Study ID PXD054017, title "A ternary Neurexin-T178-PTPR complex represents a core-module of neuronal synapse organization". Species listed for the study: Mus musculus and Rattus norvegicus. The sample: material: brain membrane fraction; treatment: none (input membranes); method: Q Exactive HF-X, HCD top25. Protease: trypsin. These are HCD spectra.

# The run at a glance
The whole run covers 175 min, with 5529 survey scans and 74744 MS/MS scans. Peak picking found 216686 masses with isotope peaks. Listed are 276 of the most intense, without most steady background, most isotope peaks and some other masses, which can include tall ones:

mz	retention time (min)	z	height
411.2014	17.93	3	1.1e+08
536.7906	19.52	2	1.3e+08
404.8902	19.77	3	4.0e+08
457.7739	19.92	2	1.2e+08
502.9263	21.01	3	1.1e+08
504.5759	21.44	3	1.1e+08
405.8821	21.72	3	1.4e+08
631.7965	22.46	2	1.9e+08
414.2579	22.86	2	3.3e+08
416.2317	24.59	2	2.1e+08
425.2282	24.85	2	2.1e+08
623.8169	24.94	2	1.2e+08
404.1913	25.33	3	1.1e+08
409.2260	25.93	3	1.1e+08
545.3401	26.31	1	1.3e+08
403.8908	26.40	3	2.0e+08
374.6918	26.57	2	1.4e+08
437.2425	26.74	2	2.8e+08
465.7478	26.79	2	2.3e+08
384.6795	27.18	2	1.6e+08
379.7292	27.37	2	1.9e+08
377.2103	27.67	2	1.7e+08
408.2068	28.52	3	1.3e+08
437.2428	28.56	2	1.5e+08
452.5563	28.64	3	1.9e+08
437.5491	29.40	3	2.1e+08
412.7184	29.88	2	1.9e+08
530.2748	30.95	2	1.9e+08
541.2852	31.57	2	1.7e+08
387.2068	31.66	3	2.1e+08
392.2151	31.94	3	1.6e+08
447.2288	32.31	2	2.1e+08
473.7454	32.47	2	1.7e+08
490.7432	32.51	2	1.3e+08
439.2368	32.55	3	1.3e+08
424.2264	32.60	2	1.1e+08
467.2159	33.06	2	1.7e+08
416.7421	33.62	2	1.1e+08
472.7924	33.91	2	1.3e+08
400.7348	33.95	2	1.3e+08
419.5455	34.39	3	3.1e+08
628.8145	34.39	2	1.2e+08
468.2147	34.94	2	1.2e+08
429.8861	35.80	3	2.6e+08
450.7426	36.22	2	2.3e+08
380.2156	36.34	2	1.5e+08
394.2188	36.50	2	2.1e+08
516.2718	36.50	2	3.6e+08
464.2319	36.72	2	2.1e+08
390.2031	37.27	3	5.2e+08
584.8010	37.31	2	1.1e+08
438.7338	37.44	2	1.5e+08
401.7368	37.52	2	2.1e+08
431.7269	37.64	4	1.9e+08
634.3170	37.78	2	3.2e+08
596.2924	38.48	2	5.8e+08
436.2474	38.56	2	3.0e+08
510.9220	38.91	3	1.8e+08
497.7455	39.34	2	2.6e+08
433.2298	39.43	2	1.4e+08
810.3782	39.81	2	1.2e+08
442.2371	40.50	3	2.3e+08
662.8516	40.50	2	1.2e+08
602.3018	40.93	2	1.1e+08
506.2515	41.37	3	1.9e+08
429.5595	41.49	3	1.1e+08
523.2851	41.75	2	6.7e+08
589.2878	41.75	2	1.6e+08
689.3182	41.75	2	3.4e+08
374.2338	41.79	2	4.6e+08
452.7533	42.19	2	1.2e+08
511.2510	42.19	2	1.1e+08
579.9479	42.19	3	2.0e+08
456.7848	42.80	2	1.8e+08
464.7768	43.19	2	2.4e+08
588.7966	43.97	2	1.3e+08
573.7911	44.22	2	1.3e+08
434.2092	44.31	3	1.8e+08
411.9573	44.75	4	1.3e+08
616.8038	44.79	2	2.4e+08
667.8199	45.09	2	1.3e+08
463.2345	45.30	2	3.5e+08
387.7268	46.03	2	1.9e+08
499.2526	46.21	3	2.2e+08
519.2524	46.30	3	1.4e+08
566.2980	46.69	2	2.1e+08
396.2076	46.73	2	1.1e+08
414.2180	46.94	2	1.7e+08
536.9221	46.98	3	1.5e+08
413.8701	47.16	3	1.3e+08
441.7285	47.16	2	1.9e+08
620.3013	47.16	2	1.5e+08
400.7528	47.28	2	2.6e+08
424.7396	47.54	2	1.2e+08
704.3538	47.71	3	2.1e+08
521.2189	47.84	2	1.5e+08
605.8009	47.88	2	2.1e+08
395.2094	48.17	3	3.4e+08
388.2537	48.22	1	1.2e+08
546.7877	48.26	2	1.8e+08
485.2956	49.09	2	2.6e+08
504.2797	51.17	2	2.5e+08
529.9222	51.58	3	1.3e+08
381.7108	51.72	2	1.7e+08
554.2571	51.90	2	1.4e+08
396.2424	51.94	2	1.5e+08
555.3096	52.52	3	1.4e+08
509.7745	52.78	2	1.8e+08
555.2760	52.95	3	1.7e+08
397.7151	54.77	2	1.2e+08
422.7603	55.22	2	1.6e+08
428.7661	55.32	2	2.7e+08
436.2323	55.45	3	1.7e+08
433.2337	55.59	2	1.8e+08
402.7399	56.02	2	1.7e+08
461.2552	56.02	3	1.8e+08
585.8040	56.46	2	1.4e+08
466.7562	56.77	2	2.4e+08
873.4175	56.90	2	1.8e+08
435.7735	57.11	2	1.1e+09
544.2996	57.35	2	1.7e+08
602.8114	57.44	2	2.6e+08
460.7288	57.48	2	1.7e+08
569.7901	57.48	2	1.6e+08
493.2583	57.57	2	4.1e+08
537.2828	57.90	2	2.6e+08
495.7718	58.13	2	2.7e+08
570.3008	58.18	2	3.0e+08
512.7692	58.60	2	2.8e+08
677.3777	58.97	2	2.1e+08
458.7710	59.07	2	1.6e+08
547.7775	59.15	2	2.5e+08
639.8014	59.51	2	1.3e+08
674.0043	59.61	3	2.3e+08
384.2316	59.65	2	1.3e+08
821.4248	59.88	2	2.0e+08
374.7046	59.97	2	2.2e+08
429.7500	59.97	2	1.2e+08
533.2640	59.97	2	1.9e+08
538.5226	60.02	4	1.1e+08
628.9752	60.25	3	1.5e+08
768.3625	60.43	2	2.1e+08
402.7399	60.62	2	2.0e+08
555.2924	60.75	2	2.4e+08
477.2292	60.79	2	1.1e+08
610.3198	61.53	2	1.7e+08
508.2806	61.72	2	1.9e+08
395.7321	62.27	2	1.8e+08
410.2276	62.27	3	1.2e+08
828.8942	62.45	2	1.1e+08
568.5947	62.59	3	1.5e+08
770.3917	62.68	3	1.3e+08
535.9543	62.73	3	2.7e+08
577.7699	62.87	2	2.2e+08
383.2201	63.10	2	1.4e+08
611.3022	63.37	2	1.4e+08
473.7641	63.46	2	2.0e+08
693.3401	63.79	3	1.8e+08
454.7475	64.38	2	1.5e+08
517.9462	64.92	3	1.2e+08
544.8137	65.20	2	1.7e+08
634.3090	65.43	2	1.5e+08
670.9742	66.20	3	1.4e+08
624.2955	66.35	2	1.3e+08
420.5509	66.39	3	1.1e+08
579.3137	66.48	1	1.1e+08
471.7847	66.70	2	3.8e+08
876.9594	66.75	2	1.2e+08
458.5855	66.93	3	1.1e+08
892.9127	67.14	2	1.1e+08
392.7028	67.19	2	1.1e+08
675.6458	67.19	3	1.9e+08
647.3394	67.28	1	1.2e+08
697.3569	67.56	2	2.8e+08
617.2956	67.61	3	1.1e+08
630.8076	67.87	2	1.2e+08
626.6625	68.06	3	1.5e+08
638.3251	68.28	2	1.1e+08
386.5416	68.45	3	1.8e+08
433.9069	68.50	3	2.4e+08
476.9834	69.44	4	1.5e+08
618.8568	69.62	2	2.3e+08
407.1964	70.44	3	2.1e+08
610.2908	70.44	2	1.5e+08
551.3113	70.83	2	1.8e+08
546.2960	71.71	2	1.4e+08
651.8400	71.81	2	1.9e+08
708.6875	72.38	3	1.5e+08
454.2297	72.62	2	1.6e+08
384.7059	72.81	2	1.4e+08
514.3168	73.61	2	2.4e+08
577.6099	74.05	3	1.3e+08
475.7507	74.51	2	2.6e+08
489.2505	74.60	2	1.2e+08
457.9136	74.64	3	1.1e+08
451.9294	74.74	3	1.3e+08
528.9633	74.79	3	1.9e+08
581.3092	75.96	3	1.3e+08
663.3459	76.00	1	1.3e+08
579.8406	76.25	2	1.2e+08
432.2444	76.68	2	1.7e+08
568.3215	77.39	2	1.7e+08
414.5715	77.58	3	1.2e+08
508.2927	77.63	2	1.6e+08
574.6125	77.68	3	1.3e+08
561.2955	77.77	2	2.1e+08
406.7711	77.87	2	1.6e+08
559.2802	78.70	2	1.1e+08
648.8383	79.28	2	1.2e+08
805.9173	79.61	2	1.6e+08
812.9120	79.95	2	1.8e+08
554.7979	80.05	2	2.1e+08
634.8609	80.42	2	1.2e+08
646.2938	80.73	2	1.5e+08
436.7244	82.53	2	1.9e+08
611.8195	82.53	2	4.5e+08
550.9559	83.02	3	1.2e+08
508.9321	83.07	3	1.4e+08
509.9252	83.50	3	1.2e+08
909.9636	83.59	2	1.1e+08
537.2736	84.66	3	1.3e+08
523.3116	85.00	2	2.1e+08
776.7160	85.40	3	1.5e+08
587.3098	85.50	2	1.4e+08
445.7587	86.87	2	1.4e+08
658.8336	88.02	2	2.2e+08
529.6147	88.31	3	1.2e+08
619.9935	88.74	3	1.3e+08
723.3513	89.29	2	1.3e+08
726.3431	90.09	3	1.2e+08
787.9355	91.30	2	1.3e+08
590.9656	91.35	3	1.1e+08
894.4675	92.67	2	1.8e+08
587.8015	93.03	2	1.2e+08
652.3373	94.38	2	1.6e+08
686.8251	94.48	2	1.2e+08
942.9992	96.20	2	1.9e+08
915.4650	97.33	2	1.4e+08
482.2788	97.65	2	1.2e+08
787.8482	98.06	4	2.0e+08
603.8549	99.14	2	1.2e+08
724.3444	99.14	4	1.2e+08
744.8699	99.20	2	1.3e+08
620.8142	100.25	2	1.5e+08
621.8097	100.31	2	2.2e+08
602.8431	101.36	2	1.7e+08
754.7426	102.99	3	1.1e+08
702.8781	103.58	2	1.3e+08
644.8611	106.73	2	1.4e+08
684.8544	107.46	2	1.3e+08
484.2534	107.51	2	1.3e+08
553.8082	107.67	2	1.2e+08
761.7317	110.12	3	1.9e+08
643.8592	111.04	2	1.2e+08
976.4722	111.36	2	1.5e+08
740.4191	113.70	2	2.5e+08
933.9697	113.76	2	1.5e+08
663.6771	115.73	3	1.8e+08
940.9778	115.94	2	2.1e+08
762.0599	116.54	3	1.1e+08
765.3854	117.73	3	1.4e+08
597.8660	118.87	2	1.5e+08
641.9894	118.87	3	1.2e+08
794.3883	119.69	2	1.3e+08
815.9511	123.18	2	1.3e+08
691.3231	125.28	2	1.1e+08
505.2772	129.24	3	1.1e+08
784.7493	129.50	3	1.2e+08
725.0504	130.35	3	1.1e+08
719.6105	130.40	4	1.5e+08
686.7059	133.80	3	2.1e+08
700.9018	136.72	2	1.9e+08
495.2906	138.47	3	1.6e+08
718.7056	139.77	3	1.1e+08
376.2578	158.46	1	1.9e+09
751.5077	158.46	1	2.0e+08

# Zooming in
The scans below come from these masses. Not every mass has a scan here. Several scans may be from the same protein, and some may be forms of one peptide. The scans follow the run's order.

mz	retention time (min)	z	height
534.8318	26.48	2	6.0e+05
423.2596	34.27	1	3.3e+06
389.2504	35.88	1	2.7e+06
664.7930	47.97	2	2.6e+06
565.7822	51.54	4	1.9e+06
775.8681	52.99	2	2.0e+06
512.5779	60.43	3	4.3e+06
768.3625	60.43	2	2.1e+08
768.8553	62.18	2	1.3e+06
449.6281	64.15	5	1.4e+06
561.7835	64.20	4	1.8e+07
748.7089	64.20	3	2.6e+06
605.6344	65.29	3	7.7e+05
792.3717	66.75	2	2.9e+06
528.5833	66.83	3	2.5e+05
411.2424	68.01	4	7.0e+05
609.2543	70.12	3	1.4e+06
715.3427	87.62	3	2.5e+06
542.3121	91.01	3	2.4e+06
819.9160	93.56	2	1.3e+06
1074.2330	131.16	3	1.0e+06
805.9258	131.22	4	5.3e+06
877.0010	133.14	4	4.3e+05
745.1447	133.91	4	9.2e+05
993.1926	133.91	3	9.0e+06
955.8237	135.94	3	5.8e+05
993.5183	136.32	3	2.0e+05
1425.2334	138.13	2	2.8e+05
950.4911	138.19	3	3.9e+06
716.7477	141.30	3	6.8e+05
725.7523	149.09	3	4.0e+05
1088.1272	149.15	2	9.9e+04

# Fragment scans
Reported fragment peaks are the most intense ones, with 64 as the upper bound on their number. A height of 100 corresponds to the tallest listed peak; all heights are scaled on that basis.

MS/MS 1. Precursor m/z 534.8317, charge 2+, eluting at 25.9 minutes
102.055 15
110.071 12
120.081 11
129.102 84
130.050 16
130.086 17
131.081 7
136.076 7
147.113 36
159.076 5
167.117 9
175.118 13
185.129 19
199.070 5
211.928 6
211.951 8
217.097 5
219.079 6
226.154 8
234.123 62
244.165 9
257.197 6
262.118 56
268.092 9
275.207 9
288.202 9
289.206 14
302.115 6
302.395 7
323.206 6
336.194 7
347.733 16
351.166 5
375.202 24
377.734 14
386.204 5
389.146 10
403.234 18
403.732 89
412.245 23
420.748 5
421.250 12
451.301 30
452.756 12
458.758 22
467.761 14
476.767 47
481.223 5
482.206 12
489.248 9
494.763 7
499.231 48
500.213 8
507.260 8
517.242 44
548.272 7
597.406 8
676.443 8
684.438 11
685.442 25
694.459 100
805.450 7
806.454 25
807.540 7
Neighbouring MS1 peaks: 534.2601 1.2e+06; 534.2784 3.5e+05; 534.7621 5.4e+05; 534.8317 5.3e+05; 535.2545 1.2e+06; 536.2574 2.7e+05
Match: NFIPPKKPK - 99%
From: Plasma membrane calcium-transporting ATPase 2 (Atp2b2, Q9R0K7) (or a close relative)
Ions assigned: {"147.113": "y1", "244.165": "y2", "597.406": "y5", "694.459": "y6", "347.733": "y6^2", "807.540": "y7", "262.118": "b2", "375.202": "b3", "129.102": "y1-H2O", "130.086": "y1-NH3", "226.154": "y2-H2O", "234.123": "a2", "323.206": "internal PPK", "451.301": "internal PPKK", "120.081": "F immonium"}

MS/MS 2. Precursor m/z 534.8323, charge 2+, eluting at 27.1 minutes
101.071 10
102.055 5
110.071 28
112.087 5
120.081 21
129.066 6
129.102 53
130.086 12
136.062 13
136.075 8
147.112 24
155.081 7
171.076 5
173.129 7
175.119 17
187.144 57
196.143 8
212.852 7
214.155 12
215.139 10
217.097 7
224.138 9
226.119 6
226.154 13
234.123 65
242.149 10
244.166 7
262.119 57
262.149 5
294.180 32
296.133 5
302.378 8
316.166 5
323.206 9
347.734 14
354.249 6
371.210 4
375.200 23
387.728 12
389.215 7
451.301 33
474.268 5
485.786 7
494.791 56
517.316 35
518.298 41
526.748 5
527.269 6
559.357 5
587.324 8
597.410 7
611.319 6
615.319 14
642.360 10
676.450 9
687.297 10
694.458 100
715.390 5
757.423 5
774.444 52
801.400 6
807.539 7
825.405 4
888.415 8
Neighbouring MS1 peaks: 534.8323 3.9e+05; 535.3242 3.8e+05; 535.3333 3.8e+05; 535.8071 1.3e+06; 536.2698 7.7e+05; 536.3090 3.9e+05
Same precursor as scan 1. Shared peaks include scan 1's b2, b3, y1, y2, y5, y6, y6^2 and y7.
Match: NFIPPKKPK - 99%
From: Plasma membrane calcium-transporting ATPase 2 (Atp2b2, Q9R0K7) (or a close relative)
Ions assigned: {"147.112": "y1", "244.166": "y2", "597.410": "y5", "694.458": "y6", "347.734": "y6^2", "807.539": "y7", "262.119": "b2", "375.200": "b3", "129.102": "y1-H2O", "130.086": "y1-NH3", "226.154": "y2-H2O", "354.249": "y3-H2O", "234.123": "a2", "323.206": "internal PPK", "451.301": "internal PPKK", "120.081": "F immonium"}

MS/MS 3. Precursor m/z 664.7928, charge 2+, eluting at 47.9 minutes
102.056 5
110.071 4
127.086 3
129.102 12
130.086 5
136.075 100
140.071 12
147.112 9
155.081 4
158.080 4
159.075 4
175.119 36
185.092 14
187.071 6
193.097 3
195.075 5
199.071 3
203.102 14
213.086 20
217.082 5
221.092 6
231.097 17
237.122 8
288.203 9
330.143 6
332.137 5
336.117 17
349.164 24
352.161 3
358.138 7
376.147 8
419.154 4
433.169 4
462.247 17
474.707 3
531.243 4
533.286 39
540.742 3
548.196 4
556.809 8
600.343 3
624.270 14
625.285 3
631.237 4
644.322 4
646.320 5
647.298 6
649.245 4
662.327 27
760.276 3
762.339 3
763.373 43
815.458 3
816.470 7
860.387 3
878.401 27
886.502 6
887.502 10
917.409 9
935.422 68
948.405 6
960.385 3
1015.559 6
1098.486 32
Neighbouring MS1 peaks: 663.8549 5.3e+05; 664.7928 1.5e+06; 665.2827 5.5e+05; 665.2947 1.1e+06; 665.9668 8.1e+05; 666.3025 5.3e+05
Match: ETYGDTEAIC(pam)R - 90%
From: Plasma membrane calcium-transporting ATPase 2 (Atp2b2, Q9R0K7)
Ions assigned: {"175.119": "y1", "349.164": "y2", "462.247": "y3", "533.286": "y4", "662.327": "y5", "763.373": "y6", "878.401": "y7", "935.422": "y8", "1098.486": "y9", "231.097": "b2", "332.137": "y2-NH3", "644.322": "y5-H2O", "860.387": "y7-H2O", "917.409": "y8-H2O", "540.742": "y9-H2O^2", "213.086": "b2-H2O", "376.147": "b3-H2O", "433.169": "b4-H2O", "548.196": "b5-H2O", "649.245": "b6-H2O", "102.056": "a1", "203.102": "a2", "193.097": "internal YG-CO", "199.071": "internal DT-H2O", "217.082": "internal DT", "221.092": "internal YG", "336.117": "internal YGD", "136.075": "Y immonium"}

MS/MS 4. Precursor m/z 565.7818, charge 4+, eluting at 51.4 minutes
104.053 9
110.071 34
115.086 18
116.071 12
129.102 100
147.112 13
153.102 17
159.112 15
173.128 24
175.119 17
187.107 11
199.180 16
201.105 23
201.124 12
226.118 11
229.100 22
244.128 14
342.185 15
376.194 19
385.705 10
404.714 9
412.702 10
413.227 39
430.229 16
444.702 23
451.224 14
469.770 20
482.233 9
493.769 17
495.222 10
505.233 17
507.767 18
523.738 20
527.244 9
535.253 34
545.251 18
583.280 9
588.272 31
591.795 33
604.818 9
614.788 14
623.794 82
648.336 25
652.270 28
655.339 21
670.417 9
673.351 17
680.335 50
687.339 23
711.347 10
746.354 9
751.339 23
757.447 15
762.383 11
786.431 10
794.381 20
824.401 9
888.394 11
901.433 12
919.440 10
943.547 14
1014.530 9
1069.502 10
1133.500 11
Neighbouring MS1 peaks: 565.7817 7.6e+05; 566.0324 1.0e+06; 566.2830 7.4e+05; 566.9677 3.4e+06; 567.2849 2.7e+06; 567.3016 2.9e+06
Match: KSVDKDPMLLSGTHVM(ox)EGSGR - 99%
From: Plasma membrane calcium-transporting ATPase 2 (Atp2b2, Q9R0K7)
Ions assigned: {"175.119": "y1", "376.194": "y4", "505.233": "y5", "652.270": "y6", "751.339": "y7", "888.394": "y8", "444.702": "y8^2", "495.222": "y9^2", "523.738": "y10^2", "1133.500": "y11", "623.794": "y12^2", "680.335": "y13^2", "794.381": "y15^2", "711.347": "y20^3", "430.229": "b4", "673.351": "b6", "385.705": "b7^2", "901.433": "b8", "451.224": "b8^2", "1014.530": "b9", "507.767": "b9^2", "588.272": "y6-CH4SO", "687.339": "y7-CH4SO", "824.401": "y8-CH4SO", "412.702": "y8-CH4SO^2", "1069.502": "y11-CH4SO", "591.795": "y12-CH4SO^2", "614.788": "y12-H2O^2", "648.336": "y13-CH4SO^2", "762.383": "y15-CH4SO^2", "655.339": "b6-H2O", "159.112": "internal SV-CO", "173.128": "internal LS-CO", "187.107": "internal SV", "201.105": "internal PM-CO", "201.124": "internal LS", "229.100": "internal PM", "244.128": "internal DK", "342.185": "internal PML", "104.053": "M immonium", "110.071": "H immonium"}

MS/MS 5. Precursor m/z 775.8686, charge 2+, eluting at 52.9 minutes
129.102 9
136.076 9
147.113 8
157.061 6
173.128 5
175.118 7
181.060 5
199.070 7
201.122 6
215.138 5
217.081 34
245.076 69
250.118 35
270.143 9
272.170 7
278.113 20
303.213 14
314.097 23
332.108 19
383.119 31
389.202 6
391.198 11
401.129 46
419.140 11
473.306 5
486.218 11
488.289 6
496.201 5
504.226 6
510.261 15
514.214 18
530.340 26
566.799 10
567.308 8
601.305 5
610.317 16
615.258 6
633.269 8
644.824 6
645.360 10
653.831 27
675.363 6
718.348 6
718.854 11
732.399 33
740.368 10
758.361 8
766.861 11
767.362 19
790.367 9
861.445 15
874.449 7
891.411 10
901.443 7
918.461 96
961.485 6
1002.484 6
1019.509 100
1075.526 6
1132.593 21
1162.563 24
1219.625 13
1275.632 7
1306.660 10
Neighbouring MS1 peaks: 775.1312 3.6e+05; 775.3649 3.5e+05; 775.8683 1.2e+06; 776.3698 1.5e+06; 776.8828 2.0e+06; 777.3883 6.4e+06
Match: DESSLTGESDQVRK - 99%
From: Plasma membrane calcium-transporting ATPase 2 (Atp2b2, Q9R0K7)
Ions assigned: {"147.113": "y1", "303.213": "y2", "530.340": "y4", "645.360": "y5", "732.399": "y6", "861.445": "y7", "918.461": "y8", "1019.509": "y9", "510.261": "y9^2", "1132.593": "y10", "566.799": "y10^2", "1219.625": "y11", "610.317": "y11^2", "1306.660": "y12", "653.831": "y12^2", "718.348": "y13^2", "245.076": "b2", "332.108": "b3", "419.140": "b4", "633.269": "b6", "129.102": "y1-H2O", "901.443": "y8-NH3", "1002.484": "y9-NH3", "601.305": "y11-H2O^2", "644.824": "y12-H2O^2", "314.097": "b3-H2O", "401.129": "b4-H2O", "514.214": "b5-H2O", "615.258": "b6-H2O", "217.081": "a2", "766.861": "prec-H2O^2", "173.128": "internal SL-CO", "201.122": "internal SL", "215.138": "internal LT", "389.202": "internal SSLT", "567.308": "y10^2 M+1", "767.362": "prec-H2O^2 M+1"}

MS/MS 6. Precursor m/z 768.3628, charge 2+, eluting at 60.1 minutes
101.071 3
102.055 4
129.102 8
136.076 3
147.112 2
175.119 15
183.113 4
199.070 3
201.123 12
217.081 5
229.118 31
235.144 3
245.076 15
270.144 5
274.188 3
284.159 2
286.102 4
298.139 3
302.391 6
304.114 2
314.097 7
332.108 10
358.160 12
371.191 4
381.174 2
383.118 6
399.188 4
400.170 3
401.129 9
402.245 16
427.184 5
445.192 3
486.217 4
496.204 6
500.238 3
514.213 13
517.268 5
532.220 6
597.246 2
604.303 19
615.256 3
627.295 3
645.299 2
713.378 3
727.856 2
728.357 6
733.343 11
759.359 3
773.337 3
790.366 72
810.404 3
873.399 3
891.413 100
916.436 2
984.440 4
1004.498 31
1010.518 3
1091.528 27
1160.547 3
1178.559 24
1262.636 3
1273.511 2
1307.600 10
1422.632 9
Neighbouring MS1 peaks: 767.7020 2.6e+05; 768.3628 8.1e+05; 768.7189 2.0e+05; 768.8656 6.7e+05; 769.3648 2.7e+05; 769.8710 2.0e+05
Match: IDESSLTGESDQVR - 99%
From: Plasma membrane calcium-transporting ATPase 2 (Atp2b2, Q9R0K7)
Ions assigned: {"175.119": "y1", "274.188": "y2", "402.245": "y3", "517.268": "y4", "604.303": "y5", "733.343": "y6", "790.366": "y7", "891.413": "y8", "1004.498": "y9", "1091.528": "y10", "1178.559": "y11", "1307.600": "y12", "1422.632": "y13", "229.118": "b2", "358.160": "b3", "445.192": "b4", "532.220": "b5", "773.337": "y7-NH3", "873.399": "y8-H2O", "1160.547": "y11-H2O", "427.184": "b4-H2O", "514.213": "b5-H2O", "627.295": "b6-H2O", "201.123": "a2", "759.359": "prec-H2O^2", "199.070": "internal ES-H2O", "217.081": "internal ES", "245.076": "internal DE", "286.102": "internal ESS-H2O", "304.114": "internal ESS", "314.097": "internal DES-H2O", "332.108": "internal DES", "101.071": "Q immonium", "102.055": "E immonium"}

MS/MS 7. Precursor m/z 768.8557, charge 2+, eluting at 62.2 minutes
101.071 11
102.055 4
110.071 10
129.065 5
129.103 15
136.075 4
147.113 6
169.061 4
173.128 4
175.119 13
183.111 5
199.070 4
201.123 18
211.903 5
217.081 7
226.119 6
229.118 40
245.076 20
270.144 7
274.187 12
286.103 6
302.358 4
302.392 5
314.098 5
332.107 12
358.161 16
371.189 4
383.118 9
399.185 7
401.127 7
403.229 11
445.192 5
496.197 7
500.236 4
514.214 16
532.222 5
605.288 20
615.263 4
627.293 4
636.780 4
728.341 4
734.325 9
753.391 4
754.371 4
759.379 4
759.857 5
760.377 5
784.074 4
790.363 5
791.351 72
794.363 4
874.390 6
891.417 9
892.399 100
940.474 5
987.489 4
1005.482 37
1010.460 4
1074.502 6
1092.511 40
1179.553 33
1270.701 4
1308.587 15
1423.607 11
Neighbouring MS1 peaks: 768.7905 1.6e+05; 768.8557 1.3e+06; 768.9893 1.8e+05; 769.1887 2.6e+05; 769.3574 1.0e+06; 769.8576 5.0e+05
Against scan 6, the neutral mass is about 0.99 Da heavier. Shared peaks include scan 6's b2, b3, b4, b5, y1 and y2. Shifted by that mass: scan 6's y3 to 403.229, y5 to 605.288, y6 to 734.325, y7 to 791.351, y8 to 892.399.
Match: IDESSLTGESDQ(deam)VR - 99%
From: Plasma membrane calcium-transporting ATPase 2 (Atp2b2, Q9R0K7)
Ions assigned: {"175.119": "y1", "274.187": "y2", "403.229": "y3", "605.288": "y5", "734.325": "y6", "791.351": "y7", "892.399": "y8", "1005.482": "y9", "1092.511": "y10", "1179.553": "y11", "1308.587": "y12", "1423.607": "y13", "229.118": "b2", "358.161": "b3", "445.192": "b4", "532.222": "b5", "874.390": "y8-H2O", "1074.502": "y10-H2O", "514.214": "b5-H2O", "627.293": "b6-H2O", "728.341": "b7-H2O", "201.123": "a2", "199.070": "internal ES-H2O", "217.081": "internal ES", "245.076": "internal DE", "314.098": "internal DES-H2O", "332.107": "internal DES", "102.055": "E immonium"}

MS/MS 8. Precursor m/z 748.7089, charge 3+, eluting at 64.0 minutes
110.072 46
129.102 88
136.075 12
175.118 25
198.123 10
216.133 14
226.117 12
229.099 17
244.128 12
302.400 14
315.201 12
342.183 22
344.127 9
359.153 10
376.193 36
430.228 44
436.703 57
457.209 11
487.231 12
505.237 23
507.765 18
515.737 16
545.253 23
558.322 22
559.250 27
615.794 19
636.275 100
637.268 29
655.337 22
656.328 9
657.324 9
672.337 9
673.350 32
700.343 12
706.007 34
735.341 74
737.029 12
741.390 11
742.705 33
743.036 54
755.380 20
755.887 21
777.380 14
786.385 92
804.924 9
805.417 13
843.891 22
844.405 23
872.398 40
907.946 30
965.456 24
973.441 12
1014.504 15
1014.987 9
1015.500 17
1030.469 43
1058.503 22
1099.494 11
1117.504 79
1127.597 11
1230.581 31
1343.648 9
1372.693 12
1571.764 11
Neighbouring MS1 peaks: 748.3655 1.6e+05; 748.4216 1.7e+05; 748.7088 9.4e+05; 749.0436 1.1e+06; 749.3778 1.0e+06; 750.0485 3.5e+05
Against scan 4, the neutral mass is about 15.99 Da lighter. Recurring here: that scan's b4, b6, b9^2, y1, y4 and y5. Moved by the same mass, divided by the ion's charge: scan 4's y6 to 636.275, y7 to 735.341, y8 to 872.398, y8^2 to 436.703, y9^2 to 487.231.
Match: KSVDKDPMLLSGTHVMEGSGR - 99%
From: Plasma membrane calcium-transporting ATPase 2 (Atp2b2, Q9R0K7)
Ions assigned: {"175.118": "y1", "376.193": "y4", "505.237": "y5", "636.275": "y6", "735.341": "y7", "872.398": "y8", "436.703": "y8^2", "973.441": "y9", "487.231": "y9^2", "1030.469": "y10", "515.737": "y10^2", "1117.504": "y11", "559.250": "y11^2", "1230.581": "y12", "615.794": "y12^2", "1343.648": "y13", "672.337": "y13^2", "1571.764": "y15", "786.385": "y15^2", "843.891": "y16^2", "907.946": "y17^2", "965.456": "y18^2", "1014.987": "y19^2", "1058.503": "y20^2", "706.007": "y20^3", "216.133": "b2", "315.201": "b3", "430.228": "b4", "558.322": "b5", "673.350": "b6", "1014.504": "b9", "507.765": "b9^2", "1127.597": "b10", "1372.693": "b13", "755.380": "b14^2", "804.924": "b15^2", "1099.494": "y11-H2O", "777.380": "y15-H2O^2", "198.123": "b2-H2O", "655.337": "b6-H2O", "656.328": "b6-NH3", "742.705": "prec-H2O^3", "743.036": "prec-NH3^3", "229.099": "internal PM", "244.128": "internal DK", "342.183": "internal PML", "344.127": "internal DPM", "359.153": "internal DKD", "457.209": "internal DPML", "110.072": "H immonium", "637.268": "y6 M+1", "755.887": "b14^2 M+1", "805.417": "b15^2 M+1", "844.405": "y16^2 M+1", "1015.500": "y19^2 M+1"}

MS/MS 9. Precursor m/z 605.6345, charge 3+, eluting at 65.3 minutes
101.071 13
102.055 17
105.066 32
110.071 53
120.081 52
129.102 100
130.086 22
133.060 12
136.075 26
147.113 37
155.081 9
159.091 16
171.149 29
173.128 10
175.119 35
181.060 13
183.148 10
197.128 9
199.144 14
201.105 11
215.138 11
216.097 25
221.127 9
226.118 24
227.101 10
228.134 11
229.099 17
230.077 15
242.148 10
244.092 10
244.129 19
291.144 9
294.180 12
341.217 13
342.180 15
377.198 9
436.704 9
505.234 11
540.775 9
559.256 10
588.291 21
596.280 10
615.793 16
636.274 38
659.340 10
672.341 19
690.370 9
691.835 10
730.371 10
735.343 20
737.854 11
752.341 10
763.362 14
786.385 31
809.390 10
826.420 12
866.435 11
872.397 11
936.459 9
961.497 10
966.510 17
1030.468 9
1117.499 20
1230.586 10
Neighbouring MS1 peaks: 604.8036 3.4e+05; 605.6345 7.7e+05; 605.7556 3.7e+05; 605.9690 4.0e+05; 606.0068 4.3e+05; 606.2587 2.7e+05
Compared with scan 8, this peptide measures about 429.22 Da lighter. Shared peaks include that scan's y8^2, y10, y11, y11^2, y12, y12^2, y13^2 and y15^2. Shifted by that mass, divided by the ion's charge: scan 8's b6 to 244.129 (b2 here), b14^2 to 540.775 (b10^2 here).
Match: KDPMLLSGTHVMEGSGR - 99%
From: Plasma membrane calcium-transporting ATPase 2 (Atp2b2, Q9R0K7) (or a close relative)
Ions assigned: {"175.119": "y1", "505.234": "y5", "636.274": "y6", "735.343": "y7", "872.397": "y8", "436.704": "y8^2", "1030.468": "y10", "1117.499": "y11", "559.256": "y11^2", "1230.586": "y12", "615.793": "y12^2", "672.341": "y13^2", "737.854": "y14^2", "786.385": "y15^2", "244.129": "b2", "540.775": "b10^2", "226.118": "b2-H2O", "227.101": "b2-NH3", "342.180": "internal PML", "102.055": "E immonium", "110.071": "H immonium"}

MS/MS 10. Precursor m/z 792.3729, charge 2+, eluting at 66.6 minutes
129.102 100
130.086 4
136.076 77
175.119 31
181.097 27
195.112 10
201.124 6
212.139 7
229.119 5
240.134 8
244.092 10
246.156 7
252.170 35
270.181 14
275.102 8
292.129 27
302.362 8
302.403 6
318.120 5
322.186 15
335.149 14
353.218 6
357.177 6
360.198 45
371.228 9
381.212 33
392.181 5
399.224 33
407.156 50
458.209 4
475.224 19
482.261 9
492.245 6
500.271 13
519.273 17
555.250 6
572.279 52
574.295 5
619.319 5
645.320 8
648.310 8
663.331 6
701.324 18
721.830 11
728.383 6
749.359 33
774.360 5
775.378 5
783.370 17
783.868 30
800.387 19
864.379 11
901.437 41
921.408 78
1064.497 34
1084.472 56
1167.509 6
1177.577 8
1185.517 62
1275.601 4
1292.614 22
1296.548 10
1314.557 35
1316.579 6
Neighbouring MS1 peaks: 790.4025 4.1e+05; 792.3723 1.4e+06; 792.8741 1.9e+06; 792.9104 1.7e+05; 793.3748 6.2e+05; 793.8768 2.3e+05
Match: (fo)-IKETYGDTEAIC(cam)R - 85%
From: Plasma membrane calcium-transporting ATPase 2 (Atp2b2, Q9R0K7)
Ions assigned: {"175.119": "y1", "335.149": "y2", "519.273": "y4", "648.310": "y5", "749.359": "y6", "864.379": "y7", "921.408": "y8", "1084.472": "y9", "1185.517": "y10", "1314.557": "y11", "721.830": "y12^2", "270.181": "b2", "399.224": "b3", "500.271": "b4", "663.331": "b5", "318.120": "y2-NH3", "1167.509": "y10-H2O", "1296.548": "y11-H2O", "252.170": "b2-H2O", "381.212": "b3-H2O", "482.261": "b4-H2O", "645.320": "b5-H2O", "371.228": "a3", "783.370": "prec-H2O^2", "136.076": "Y immonium", "783.868": "prec-H2O^2 M+1"}

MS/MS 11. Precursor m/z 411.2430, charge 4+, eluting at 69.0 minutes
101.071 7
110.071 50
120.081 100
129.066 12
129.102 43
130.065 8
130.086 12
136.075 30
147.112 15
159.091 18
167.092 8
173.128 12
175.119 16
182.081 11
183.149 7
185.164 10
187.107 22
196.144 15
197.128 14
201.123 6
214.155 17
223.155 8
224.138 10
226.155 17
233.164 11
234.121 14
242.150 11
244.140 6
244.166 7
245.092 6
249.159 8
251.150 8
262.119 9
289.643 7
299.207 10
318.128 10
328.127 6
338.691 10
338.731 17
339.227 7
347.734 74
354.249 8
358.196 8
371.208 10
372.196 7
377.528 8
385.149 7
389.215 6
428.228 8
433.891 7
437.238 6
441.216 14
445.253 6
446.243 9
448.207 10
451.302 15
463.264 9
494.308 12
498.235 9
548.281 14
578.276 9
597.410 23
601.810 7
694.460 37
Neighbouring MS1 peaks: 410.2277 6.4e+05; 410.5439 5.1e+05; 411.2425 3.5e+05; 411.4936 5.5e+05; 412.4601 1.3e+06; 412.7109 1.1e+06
Against scan 2, this peptide measures about 573.29 Da heavier. The peaks in common include that scan's y1, y2, y5, y6 and y6^2.
Match: QIFGQNFIPPKKPK - 99%
From: Plasma membrane calcium-transporting ATPase 2 (Atp2b2, Q9R0K7)
Ions assigned: {"147.112": "y1", "244.166": "y2", "597.410": "y5", "299.207": "y5^2", "694.460": "y6", "347.734": "y6^2", "242.150": "b2", "389.215": "b3", "446.243": "b4", "129.102": "y1-H2O", "130.086": "y1-NH3", "226.155": "y2-H2O", "354.249": "y3-H2O", "224.138": "b2-H2O", "371.208": "b3-H2O", "428.228": "b4-H2O", "101.071": "a1", "214.155": "a2", "451.302": "internal PPKK", "120.081": "F immonium"}

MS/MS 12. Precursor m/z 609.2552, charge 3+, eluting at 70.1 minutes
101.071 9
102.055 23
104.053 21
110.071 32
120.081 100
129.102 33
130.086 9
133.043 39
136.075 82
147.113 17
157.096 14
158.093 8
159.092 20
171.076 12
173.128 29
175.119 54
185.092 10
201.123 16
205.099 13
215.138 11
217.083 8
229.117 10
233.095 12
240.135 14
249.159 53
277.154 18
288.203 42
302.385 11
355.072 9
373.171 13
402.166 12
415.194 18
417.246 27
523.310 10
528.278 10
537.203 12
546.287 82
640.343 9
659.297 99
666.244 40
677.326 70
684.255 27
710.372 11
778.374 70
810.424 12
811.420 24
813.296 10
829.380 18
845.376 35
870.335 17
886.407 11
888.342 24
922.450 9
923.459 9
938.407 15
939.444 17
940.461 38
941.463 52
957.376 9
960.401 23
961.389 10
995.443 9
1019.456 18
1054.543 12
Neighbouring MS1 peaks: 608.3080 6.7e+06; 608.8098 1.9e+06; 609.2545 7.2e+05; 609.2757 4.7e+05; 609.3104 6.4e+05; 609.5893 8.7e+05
Match: ESSHGGEFGC(cam)TMEELR - 99%
From: Plasma membrane calcium-transporting ATPase 2 (Atp2b2, Q9R0K7)
Ions assigned: {"175.119": "y1", "288.203": "y2", "417.246": "y3", "546.287": "y4", "677.326": "y5", "778.374": "y6", "938.407": "y7", "217.083": "b2", "684.255": "b7", "888.342": "b9", "158.093": "y1-NH3", "528.278": "y4-H2O", "537.203": "b6-H2O", "666.244": "b7-H2O", "870.335": "b9-H2O", "102.055": "a1", "205.099": "internal FG", "233.095": "internal TM", "104.053": "M immonium", "110.071": "H immonium", "120.081": "F immonium", "133.043": "C(cam) immonium"}

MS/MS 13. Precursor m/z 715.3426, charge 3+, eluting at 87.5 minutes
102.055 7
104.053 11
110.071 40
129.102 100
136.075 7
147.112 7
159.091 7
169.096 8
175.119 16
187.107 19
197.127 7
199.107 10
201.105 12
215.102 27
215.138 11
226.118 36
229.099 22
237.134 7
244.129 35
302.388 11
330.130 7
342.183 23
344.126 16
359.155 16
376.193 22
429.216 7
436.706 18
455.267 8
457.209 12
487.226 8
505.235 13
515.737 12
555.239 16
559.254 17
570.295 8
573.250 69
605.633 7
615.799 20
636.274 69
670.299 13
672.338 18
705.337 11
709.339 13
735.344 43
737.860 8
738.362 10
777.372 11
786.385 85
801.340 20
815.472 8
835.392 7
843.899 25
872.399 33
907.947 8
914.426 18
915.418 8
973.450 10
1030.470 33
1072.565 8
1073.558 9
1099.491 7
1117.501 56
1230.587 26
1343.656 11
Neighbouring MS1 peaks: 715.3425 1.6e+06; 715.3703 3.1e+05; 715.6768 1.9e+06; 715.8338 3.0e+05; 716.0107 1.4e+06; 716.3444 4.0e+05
Against scan 8, the neutral mass is about 100.10 Da lighter. Shared peaks include scan 8's y11, y11^2, y12, y12^2, y13^2, y15^2, y16^2 and y17^2. Shifted by that mass, divided by the ion's charge: that scan's b3 to 215.102 (b2 here), b4 to 330.130 (b3 here), b6 to 573.250 (b5 here), b9 to 914.426 (b8 here), b14^2 to 705.337 (b13^2 here).
Match: (fo)-SVDKDPMLLSGTHVMEGSGR - 75%; S(fo)VDKDPMLLSGTHVMEGSGR - 10%
Localization is not certain.
From: Plasma membrane calcium-transporting ATPase 2 (Atp2b2, Q9R0K7)
Ions assigned under the best match: {"175.119": "y1", "376.193": "y4", "505.235": "y5", "636.274": "y6", "735.344": "y7", "872.399": "y8", "436.706": "y8^2", "973.450": "y9", "487.226": "y9^2", "1030.470": "y10", "515.737": "y10^2", "1117.501": "y11", "559.254": "y11^2", "1230.587": "y12", "615.799": "y12^2", "672.338": "y13^2", "737.860": "y14^2", "786.385": "y15^2", "843.899": "y16^2", "907.947": "y17^2", "605.633": "y17^3", "215.102": "b2", "330.130": "b3", "573.250": "b5", "670.299": "b6", "801.340": "b7", "914.426": "b8", "705.337": "b13^2", "1099.491": "y11-H2O", "777.372": "y15-H2O^2", "835.392": "y16-NH3^2", "555.239": "b5-H2O", "187.107": "a2", "709.339": "prec-H2O^3", "201.105": "internal PM-CO", "229.099": "internal PM", "237.134": "internal HV", "244.129": "internal DK", "342.183": "internal PML", "344.126": "internal DPM", "359.155": "internal DKD", "455.267": "internal PMLL", "457.209": "internal DPML", "102.055": "E immonium", "104.053": "M immonium", "110.071": "H immonium", "738.362": "y14^2 M+1", "915.418": "b8 M+1"}

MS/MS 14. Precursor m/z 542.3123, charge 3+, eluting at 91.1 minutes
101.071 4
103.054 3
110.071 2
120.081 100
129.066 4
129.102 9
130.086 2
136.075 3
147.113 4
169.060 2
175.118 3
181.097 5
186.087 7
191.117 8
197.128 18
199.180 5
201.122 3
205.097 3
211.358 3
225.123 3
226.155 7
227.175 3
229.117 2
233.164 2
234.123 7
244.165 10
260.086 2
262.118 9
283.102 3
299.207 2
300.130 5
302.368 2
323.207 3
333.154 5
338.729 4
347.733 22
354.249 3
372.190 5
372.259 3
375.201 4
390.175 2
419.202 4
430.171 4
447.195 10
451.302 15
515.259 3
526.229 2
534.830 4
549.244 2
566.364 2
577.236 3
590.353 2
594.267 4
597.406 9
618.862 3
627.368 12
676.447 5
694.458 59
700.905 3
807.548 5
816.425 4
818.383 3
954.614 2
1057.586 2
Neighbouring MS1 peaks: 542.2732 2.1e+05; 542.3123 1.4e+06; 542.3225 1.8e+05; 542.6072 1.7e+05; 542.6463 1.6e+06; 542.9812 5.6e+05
Against scan 11, the neutral mass is about 17.03 Da lighter. The peaks in common include that scan's y1, y2, y5, y5^2, y6 and y6^2. Shifted by that mass: that scan's b2 to 225.123, b3 to 372.190.
Match: (pyro)-QIFGQNFIPPKKPK - 99%
From: Plasma membrane calcium-transporting ATPase 2 (Atp2b2, Q9R0K7)
Ions assigned: {"147.113": "y1", "244.165": "y2", "372.259": "y3", "597.406": "y5", "299.207": "y5^2", "694.458": "y6", "347.733": "y6^2", "807.548": "y7", "954.614": "y8", "534.830": "y9^2", "627.368": "y11^2", "700.905": "y12^2", "225.123": "b2", "372.190": "b3", "818.383": "b7", "129.102": "y1-H2O", "130.086": "y1-NH3", "226.155": "y2-H2O", "354.249": "y3-H2O", "618.862": "y11-NH3^2", "197.128": "a2", "186.087": "internal GQ", "205.097": "internal FG", "234.123": "internal NF-CO", "262.118": "internal NF", "300.130": "internal GQN", "323.207": "internal PPK", "333.154": "internal FGQ", "375.201": "internal NFI", "390.175": "internal QNF", "447.195": "internal FGQN", "451.302": "internal PPKK", "101.071": "Q immonium", "120.081": "F immonium"}

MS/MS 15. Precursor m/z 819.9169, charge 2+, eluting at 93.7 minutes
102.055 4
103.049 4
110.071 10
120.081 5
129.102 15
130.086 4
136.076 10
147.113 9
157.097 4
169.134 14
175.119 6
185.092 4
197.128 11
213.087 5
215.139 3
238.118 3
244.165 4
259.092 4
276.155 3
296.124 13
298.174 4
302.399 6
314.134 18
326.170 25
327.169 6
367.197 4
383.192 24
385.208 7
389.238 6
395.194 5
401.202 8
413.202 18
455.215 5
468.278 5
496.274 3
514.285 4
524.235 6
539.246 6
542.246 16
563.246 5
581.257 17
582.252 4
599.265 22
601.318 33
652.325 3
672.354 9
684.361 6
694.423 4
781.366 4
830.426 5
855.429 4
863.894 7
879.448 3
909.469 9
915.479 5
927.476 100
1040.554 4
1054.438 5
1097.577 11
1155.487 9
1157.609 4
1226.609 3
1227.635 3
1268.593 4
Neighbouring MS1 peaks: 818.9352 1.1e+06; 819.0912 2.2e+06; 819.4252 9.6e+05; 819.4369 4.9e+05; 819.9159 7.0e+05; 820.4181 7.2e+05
Match: (fo)-TSPVEGLPGTAPDLEK - 70%; TS(fo)PVEGLPGTAPDLEK - 10%
Localization is not certain.
From: Plasma membrane calcium-transporting ATPase 2 (Atp2b2, Q9R0K7)
Ions assigned under the best match: {"147.113": "y1", "276.155": "y2", "389.238": "y3", "601.318": "y5", "672.354": "y6", "830.426": "y8", "927.476": "y9", "1040.554": "y10", "1097.577": "y11", "314.134": "b3", "413.202": "b4", "542.246": "b5", "599.265": "b6", "129.102": "y1-H2O", "130.086": "y1-NH3", "909.469": "y9-H2O", "296.124": "b3-H2O", "395.194": "b4-H2O", "524.235": "b5-H2O", "581.257": "b6-H2O", "102.055": "a1", "385.208": "a4", "157.097": "internal SP-CO", "169.134": "internal PV-CO", "185.092": "internal SP", "197.128": "internal PV", "213.087": "internal PD", "326.170": "internal PVE", "327.169": "internal PGTA", "383.192": "internal PVEG", "455.215": "internal PDLE", "496.274": "internal PVEGL", "539.246": "internal PGTAPD", "582.252": "b6-H2O M+1"}

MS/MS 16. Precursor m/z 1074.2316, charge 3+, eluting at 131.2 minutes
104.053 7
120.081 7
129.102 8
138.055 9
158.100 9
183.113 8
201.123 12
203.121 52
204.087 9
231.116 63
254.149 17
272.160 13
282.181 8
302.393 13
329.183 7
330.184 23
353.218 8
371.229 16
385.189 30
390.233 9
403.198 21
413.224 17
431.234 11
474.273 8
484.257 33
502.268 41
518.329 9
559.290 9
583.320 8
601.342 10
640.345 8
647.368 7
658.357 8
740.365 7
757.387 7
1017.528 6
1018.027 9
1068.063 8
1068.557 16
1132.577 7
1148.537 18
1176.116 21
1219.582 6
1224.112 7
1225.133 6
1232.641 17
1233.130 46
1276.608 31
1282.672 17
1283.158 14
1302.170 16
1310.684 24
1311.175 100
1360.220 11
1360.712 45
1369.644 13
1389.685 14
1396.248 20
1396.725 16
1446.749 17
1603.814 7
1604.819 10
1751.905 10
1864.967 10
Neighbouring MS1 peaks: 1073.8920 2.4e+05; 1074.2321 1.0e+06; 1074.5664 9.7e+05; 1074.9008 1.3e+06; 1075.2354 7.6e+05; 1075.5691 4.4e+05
Match: MVVTAVGVNSQTGIIFTLLGAGGEEEEKKDK - 99%
From: Plasma membrane calcium-transporting ATPase 2 (Atp2b2, Q9R0K7) (or a close relative)
Ions assigned: {"390.233": "y3", "518.329": "y4", "647.368": "y5", "1148.537": "y10", "1219.582": "y11", "1276.608": "y12", "1389.685": "y13", "1603.814": "y15", "1017.528": "y19^2", "1068.063": "y20^2", "1232.641": "y23^2", "1310.684": "y25^2", "1360.220": "y26^2", "231.116": "b2", "330.184": "b3", "431.234": "b4", "502.268": "b5", "601.342": "b6", "658.357": "b7", "129.102": "y1-H2O", "1224.112": "y23-NH3^2", "1302.170": "y25-NH3^2", "413.224": "b4-H2O", "484.257": "b5-H2O", "583.320": "b6-H2O", "640.345": "b7-H2O", "203.121": "a2", "474.273": "a5", "1068.557": "prec-NH3^3", "183.113": "internal VT-H2O", "201.123": "internal VT", "254.149": "internal VTA-H2O", "272.160": "internal VTA", "329.183": "internal TAVG", "371.229": "internal VVTA", "104.053": "M immonium", "120.081": "F immonium", "1018.027": "y19^2 M+1", "1233.130": "y23^2 M+1", "1604.819": "y15 M+1"}

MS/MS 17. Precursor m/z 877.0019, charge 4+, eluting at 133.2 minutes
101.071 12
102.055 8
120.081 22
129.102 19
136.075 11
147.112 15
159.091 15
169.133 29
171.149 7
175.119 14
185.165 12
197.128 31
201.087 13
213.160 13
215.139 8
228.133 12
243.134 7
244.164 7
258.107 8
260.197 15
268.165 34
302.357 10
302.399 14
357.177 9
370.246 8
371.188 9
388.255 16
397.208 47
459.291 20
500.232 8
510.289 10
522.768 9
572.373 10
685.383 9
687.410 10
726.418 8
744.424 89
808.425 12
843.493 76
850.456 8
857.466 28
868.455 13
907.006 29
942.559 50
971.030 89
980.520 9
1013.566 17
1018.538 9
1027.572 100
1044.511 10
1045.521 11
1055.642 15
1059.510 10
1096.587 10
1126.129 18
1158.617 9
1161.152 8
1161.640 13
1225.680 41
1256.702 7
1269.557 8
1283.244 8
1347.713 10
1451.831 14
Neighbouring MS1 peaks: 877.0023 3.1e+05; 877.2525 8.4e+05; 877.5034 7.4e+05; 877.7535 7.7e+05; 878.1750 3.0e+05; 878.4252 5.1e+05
Match: IEQEQKFTVVRAGQVVQIPVAEIVVGDIAQIK - 99%
From: Plasma membrane calcium-transporting ATPase 2 (Atp2b2, Q9R0K7)
Ions assigned: {"147.112": "y1", "260.197": "y2", "388.255": "y3", "459.291": "y4", "572.373": "y5", "687.410": "y6", "744.424": "y7", "843.493": "y8", "942.559": "y9", "1055.642": "y10", "1451.831": "y14", "726.418": "y14^2", "243.134": "b2", "371.188": "b3", "500.232": "b4", "857.466": "b15^2", "907.006": "b16^2", "971.030": "b17^2", "1027.572": "b18^2", "685.383": "b18^3", "1161.152": "b21^2", "1225.680": "b22^2", "129.102": "y1-H2O", "370.246": "y3-H2O", "215.139": "a2", "169.133": "internal PV-CO", "185.165": "internal IV-CO", "197.128": "internal PV", "201.087": "internal AE", "213.160": "internal IV", "228.133": "internal QV", "258.107": "internal EQ", "268.165": "internal PVA", "357.177": "internal GDIA", "397.208": "internal PVAE", "510.289": "internal PVAEI", "101.071": "Q immonium", "102.055": "E immonium", "120.081": "F immonium", "1161.640": "b21^2 M+1"}

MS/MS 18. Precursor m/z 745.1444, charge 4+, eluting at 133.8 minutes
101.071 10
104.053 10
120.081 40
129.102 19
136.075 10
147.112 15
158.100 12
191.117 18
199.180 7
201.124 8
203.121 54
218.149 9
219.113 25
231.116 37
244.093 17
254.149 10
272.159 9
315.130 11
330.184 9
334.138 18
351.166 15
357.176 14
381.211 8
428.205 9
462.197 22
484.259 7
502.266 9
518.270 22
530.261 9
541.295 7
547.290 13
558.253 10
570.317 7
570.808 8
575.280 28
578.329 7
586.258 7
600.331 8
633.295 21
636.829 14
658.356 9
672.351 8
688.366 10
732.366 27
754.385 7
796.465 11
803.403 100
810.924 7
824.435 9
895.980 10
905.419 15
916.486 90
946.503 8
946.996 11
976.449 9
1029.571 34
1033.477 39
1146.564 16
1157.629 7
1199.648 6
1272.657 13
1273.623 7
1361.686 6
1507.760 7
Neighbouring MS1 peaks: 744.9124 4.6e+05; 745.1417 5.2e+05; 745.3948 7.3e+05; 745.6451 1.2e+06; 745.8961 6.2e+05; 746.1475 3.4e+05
Against scan 16, this peptide measures about 243.12 Da lighter. The peaks in common include scan 16's b2, b3, b5 and b7. Shifted by that mass: that scan's y3 to 147.112 (y1 here), y10 to 905.419 (y8 here), y11 to 976.449 (y9 here), y12 to 1033.477 (y10 here), y13 to 1146.564 (y11 here).
Match: MVVTAVGVNSQTGIIFTLLGAGGEEEEKK - 90%
From: Plasma membrane calcium-transporting ATPase 2 (Atp2b2, Q9R0K7) (or a close relative)
Ions assigned: {"147.112": "y1", "905.419": "y8", "976.449": "y9", "1033.477": "y10", "1146.564": "y11", "1507.760": "y14", "754.385": "y14^2", "810.924": "y15^2", "895.980": "y17^2", "946.503": "y18^2", "916.486": "y27^3", "231.116": "b2", "330.184": "b3", "502.266": "b5", "658.356": "b7", "129.102": "y1-H2O", "484.259": "b5-H2O", "203.121": "a2", "244.093": "internal GGE", "254.149": "internal VTA-H2O", "272.159": "internal VTA", "315.130": "internal AGGE", "101.071": "Q immonium", "104.053": "M immonium", "120.081": "F immonium", "946.996": "y18^2 M+1"}

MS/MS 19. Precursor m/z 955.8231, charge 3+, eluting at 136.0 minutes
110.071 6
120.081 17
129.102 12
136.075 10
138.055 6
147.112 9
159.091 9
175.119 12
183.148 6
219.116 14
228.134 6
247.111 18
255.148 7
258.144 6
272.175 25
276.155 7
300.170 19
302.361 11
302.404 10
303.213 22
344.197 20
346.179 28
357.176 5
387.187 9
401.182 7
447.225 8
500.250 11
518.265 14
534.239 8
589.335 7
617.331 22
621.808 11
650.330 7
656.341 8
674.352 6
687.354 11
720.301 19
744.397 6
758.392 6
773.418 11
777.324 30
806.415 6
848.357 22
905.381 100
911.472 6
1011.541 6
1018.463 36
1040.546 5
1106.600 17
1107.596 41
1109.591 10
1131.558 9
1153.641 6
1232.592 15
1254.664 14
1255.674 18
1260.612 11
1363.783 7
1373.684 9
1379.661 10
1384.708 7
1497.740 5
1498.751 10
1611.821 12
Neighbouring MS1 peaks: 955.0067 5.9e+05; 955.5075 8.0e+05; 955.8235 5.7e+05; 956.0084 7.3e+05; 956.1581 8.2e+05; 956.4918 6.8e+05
Match: M(ox)VVTAVGVNSQTGIIFTLLGAGGEEEEK - 99%
From: Plasma membrane calcium-transporting ATPase 2 (Atp2b2, Q9R0K7) (or a close relative)
Ions assigned: {"147.112": "y1", "276.155": "y2", "534.239": "y4", "720.301": "y6", "777.324": "y7", "848.357": "y8", "905.381": "y9", "1018.463": "y10", "1131.558": "y11", "1232.592": "y12", "1379.661": "y13", "247.111": "b2", "346.179": "b3", "447.225": "b4", "518.265": "b5", "617.331": "b6", "674.352": "b7", "773.418": "b8", "1260.612": "b13", "129.102": "y1-H2O", "258.144": "y2-H2O", "387.187": "y3-H2O", "500.250": "b5-H2O", "656.341": "b7-H2O", "219.116": "a2", "589.335": "a6", "228.134": "internal AVG", "120.081": "F immonium"}

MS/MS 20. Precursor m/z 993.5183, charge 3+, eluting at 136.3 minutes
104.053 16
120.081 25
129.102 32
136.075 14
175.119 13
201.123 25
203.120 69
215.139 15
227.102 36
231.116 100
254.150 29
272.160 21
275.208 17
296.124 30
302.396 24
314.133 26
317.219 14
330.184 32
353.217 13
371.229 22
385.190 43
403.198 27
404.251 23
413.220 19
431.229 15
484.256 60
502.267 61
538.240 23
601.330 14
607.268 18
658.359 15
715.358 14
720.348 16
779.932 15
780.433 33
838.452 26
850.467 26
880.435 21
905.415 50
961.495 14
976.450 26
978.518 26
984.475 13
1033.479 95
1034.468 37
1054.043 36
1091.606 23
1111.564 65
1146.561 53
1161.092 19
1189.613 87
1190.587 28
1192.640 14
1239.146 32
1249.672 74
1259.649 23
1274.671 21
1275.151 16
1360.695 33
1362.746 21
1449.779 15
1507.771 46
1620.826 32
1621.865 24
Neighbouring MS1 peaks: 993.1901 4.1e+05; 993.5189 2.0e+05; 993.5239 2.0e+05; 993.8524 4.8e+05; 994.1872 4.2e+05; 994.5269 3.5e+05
Compared with scan 18, this peptide measures about 0.98 Da heavier. Shared peaks include that scan's b3, b5, b7, y8, y9, y10, y11 and y14.
Match: MVVTAVGVN(deam)SQTGIIFTLLGAGGEEEEKK - 95%
From: Plasma membrane calcium-transporting ATPase 2 (Atp2b2, Q9R0K7) (or a close relative)
Ions assigned: {"275.208": "y2", "404.251": "y3", "905.415": "y8", "976.450": "y9", "1033.479": "y10", "1146.561": "y11", "1259.649": "y12", "1360.695": "y13", "1507.771": "y14", "1620.826": "y15", "1054.043": "y20^2", "1111.564": "y21^2", "1161.092": "y22^2", "1189.613": "y23^2", "1239.146": "y24^2", "1274.671": "y25^2", "231.116": "b2", "330.184": "b3", "431.229": "b4", "502.267": "b5", "601.330": "b6", "658.359": "b7", "129.102": "y1-H2O", "413.220": "b4-H2O", "484.256": "b5-H2O", "203.120": "a2", "201.123": "internal VT", "215.139": "internal TL", "254.150": "internal VTA-H2O", "272.160": "internal VTA", "371.229": "internal VVTA", "104.053": "M immonium", "120.081": "F immonium", "1034.468": "y10 M+1"}

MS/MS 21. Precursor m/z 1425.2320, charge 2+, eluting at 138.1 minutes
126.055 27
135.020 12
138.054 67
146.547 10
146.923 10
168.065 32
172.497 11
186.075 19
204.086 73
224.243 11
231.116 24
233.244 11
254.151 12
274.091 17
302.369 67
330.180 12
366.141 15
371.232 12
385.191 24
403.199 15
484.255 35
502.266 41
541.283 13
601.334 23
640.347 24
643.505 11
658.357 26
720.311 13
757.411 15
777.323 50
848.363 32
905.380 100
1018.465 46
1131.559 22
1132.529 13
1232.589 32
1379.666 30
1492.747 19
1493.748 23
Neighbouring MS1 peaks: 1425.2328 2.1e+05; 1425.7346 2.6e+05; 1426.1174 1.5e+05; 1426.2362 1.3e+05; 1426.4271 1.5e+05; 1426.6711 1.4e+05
Against scan 19, this peptide measures about 16.00 Da lighter. Recurring here: scan 19's y6, y7, y8, y9, y10, y11, y12 and y13. Shifted by that mass: that scan's b2 to 231.116, b3 to 330.180, b5 to 502.266, b6 to 601.334, b7 to 658.357.
Match: MVVTAVGVNSQTGIIFTLLGAGGEEEEK - 99%
From: Plasma membrane calcium-transporting ATPase 2 (Atp2b2, Q9R0K7) (or a close relative)
Ions assigned: {"720.311": "y6", "777.323": "y7", "848.363": "y8", "905.380": "y9", "1018.465": "y10", "1131.559": "y11", "1232.589": "y12", "1379.666": "y13", "1492.747": "y14", "231.116": "b2", "330.180": "b3", "502.266": "b5", "601.334": "b6", "658.357": "b7", "484.255": "b5-H2O", "640.347": "b7-H2O", "371.232": "internal VVTA", "1493.748": "y14 M+1"}

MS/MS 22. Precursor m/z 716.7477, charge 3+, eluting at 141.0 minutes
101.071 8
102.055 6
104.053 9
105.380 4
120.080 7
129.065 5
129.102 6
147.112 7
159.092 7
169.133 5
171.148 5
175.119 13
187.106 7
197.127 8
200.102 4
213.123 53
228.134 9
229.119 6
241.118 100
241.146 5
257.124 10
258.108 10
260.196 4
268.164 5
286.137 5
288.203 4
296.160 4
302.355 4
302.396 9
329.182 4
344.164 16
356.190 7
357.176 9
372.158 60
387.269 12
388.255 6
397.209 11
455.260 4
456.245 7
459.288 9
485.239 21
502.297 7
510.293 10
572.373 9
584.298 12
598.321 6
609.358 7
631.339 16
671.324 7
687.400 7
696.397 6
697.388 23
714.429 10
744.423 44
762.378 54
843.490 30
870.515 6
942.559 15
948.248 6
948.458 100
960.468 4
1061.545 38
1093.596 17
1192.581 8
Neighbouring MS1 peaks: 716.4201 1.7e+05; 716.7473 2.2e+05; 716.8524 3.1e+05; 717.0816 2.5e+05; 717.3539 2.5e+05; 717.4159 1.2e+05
Compared with scan 17, this peptide measures about 1356.76 Da lighter. Recurring here: that scan's y2, y3, y4, y5, y6, y7, y8 and y9.
Match: AGQ(deam)VVQIPVAEIVVGDIAQIK - 50%; AGQVVQ(deam)IPVAEIVVGDIAQIK - 45%
Localization is not certain.
From: Plasma membrane calcium-transporting ATPase 2 (Atp2b2, Q9R0K7)
Ions assigned under the best match: {"147.112": "y1", "260.196": "y2", "388.255": "y3", "459.288": "y4", "572.373": "y5", "687.400": "y6", "744.423": "y7", "843.490": "y8", "942.559": "y9", "129.065": "b2", "258.108": "b3", "357.176": "b4", "456.245": "b5", "584.298": "b6", "697.388": "b7", "1093.596": "b11", "129.102": "y1-H2O", "101.071": "a2", "329.182": "a4", "268.164": "internal PVA", "286.137": "internal GQ(deam)V", "397.209": "internal PVAE", "510.293": "internal PVAEI", "609.358": "internal PVAEIV", "102.055": "E immonium"}

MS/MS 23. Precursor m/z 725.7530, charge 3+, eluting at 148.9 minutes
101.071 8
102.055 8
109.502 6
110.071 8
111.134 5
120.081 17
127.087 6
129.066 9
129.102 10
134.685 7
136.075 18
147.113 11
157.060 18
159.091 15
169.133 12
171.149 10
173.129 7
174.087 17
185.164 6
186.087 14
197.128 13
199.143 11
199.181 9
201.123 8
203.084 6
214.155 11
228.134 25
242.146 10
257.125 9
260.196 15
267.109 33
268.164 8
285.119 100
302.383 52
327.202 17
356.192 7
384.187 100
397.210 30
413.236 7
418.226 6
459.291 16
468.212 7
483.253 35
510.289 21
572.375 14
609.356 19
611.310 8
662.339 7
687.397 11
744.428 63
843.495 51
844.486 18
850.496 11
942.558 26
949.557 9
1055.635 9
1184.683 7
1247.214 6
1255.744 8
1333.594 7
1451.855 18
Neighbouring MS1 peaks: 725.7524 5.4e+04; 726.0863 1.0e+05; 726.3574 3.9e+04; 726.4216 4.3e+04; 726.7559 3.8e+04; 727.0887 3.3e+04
Compared with scan 17, this peptide measures about 1329.74 Da lighter. The peaks in common include that scan's y4, y5, y6, y7, y8, y9, y10 and y14.
Match: (fo)-AGQVVQIPVAEIVVGDIAQIK - 90%
From: Plasma membrane calcium-transporting ATPase 2 (Atp2b2, Q9R0K7)
Ions assigned: {"147.113": "y1", "260.196": "y2", "459.291": "y4", "572.375": "y5", "687.397": "y6", "744.428": "y7", "843.495": "y8", "942.558": "y9", "1055.635": "y10", "1184.683": "y11", "1255.744": "y12", "1451.855": "y14", "157.060": "b2", "285.119": "b3", "384.187": "b4", "483.253": "b5", "611.310": "b6", "129.102": "y1-H2O", "413.236": "y8-H2O^2", "267.109": "b3-H2O", "129.066": "a2", "257.125": "a3", "356.192": "a4", "169.133": "internal PV-CO", "171.149": "internal VV-CO", "186.087": "internal GQ", "197.128": "internal PV", "199.143": "internal VV", "214.155": "internal QI-CO", "228.134": "internal QV", "242.146": "internal QI", "268.164": "internal PVA", "327.202": "internal QVV", "397.210": "internal PVAE", "510.289": "internal PVAEI", "609.356": "internal PVAEIV", "101.071": "Q immonium", "102.055": "E immonium", "844.486": "y8 M+1"}

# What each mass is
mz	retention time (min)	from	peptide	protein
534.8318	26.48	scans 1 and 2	NFIPPKKPK	Atp2b2 (or a close relative)
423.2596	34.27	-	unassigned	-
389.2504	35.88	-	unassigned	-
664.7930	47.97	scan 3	ETYGDTEAIC(pam)R	Atp2b2
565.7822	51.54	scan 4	KSVDKDPMLLSGTHVM(ox)EGSGR	Atp2b2
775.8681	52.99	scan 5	DESSLTGESDQVRK	Atp2b2
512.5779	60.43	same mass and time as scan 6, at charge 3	IDESSLTGESDQVR	Atp2b2
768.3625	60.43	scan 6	IDESSLTGESDQVR	Atp2b2
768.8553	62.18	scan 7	IDESSLTGESDQ(deam)VR	Atp2b2
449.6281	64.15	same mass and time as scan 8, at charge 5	KSVDKDPMLLSGTHVMEGSGR	Atp2b2
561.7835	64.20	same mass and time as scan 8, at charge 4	KSVDKDPMLLSGTHVMEGSGR	Atp2b2
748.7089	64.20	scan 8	KSVDKDPMLLSGTHVMEGSGR	Atp2b2
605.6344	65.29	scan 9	KDPMLLSGTHVMEGSGR	Atp2b2 (or a close relative)
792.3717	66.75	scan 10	(fo)-IKETYGDTEAIC(cam)R	Atp2b2
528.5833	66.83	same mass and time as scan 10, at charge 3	(fo)-IKETYGDTEAIC(cam)R	Atp2b2
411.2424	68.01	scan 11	QIFGQNFIPPKKPK	Atp2b2
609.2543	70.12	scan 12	ESSHGGEFGC(cam)TMEELR	Atp2b2
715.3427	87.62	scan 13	(fo)-SVDKDPMLLSGTHVMEGSGR (site uncertain)	Atp2b2
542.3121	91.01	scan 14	(pyro)-QIFGQNFIPPKKPK	Atp2b2
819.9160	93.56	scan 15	(fo)-TSPVEGLPGTAPDLEK (site uncertain)	Atp2b2
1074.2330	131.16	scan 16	MVVTAVGVNSQTGIIFTLLGAGGEEEEKKDK	Atp2b2 (or a close relative)
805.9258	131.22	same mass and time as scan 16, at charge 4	MVVTAVGVNSQTGIIFTLLGAGGEEEEKKDK	Atp2b2 (or a close relative)
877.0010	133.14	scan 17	IEQEQKFTVVRAGQVVQIPVAEIVVGDIAQIK	Atp2b2
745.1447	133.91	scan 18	MVVTAVGVNSQTGIIFTLLGAGGEEEEKK	Atp2b2 (or a close relative)
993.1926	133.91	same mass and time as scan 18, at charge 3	MVVTAVGVNSQTGIIFTLLGAGGEEEEKK	Atp2b2 (or a close relative)
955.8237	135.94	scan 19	M(ox)VVTAVGVNSQTGIIFTLLGAGGEEEEK	Atp2b2 (or a close relative)
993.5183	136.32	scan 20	MVVTAVGVN(deam)SQTGIIFTLLGAGGEEEEKK	Atp2b2 (or a close relative)
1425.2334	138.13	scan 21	MVVTAVGVNSQTGIIFTLLGAGGEEEEK	Atp2b2 (or a close relative)
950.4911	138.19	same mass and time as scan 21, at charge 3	MVVTAVGVNSQTGIIFTLLGAGGEEEEK	Atp2b2 (or a close relative)
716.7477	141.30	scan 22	AGQ(deam)VVQIPVAEIVVGDIAQIK (site uncertain)	Atp2b2
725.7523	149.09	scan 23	(fo)-AGQVVQIPVAEIVVGDIAQIK	Atp2b2
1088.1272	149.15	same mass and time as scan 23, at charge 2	(fo)-AGQVVQIPVAEIVVGDIAQIK	Atp2b2

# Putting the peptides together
- Scans 1, 2, 3, 4, 5, 6, 7, 8, 9, 10, 11, 12, 13, 14, 15, 16, 17, 18, 19, 20, 21, 22 and 23: 16 peptides of Plasma membrane calcium-transporting ATPase 2 (Atp2b2, Q9R0K7). These scans cover residues 17-32, 46-58, 62-77, 80-93, 186-217 and 236-301 of its 1198 residues. 5 of the peptides could also come from a close relative.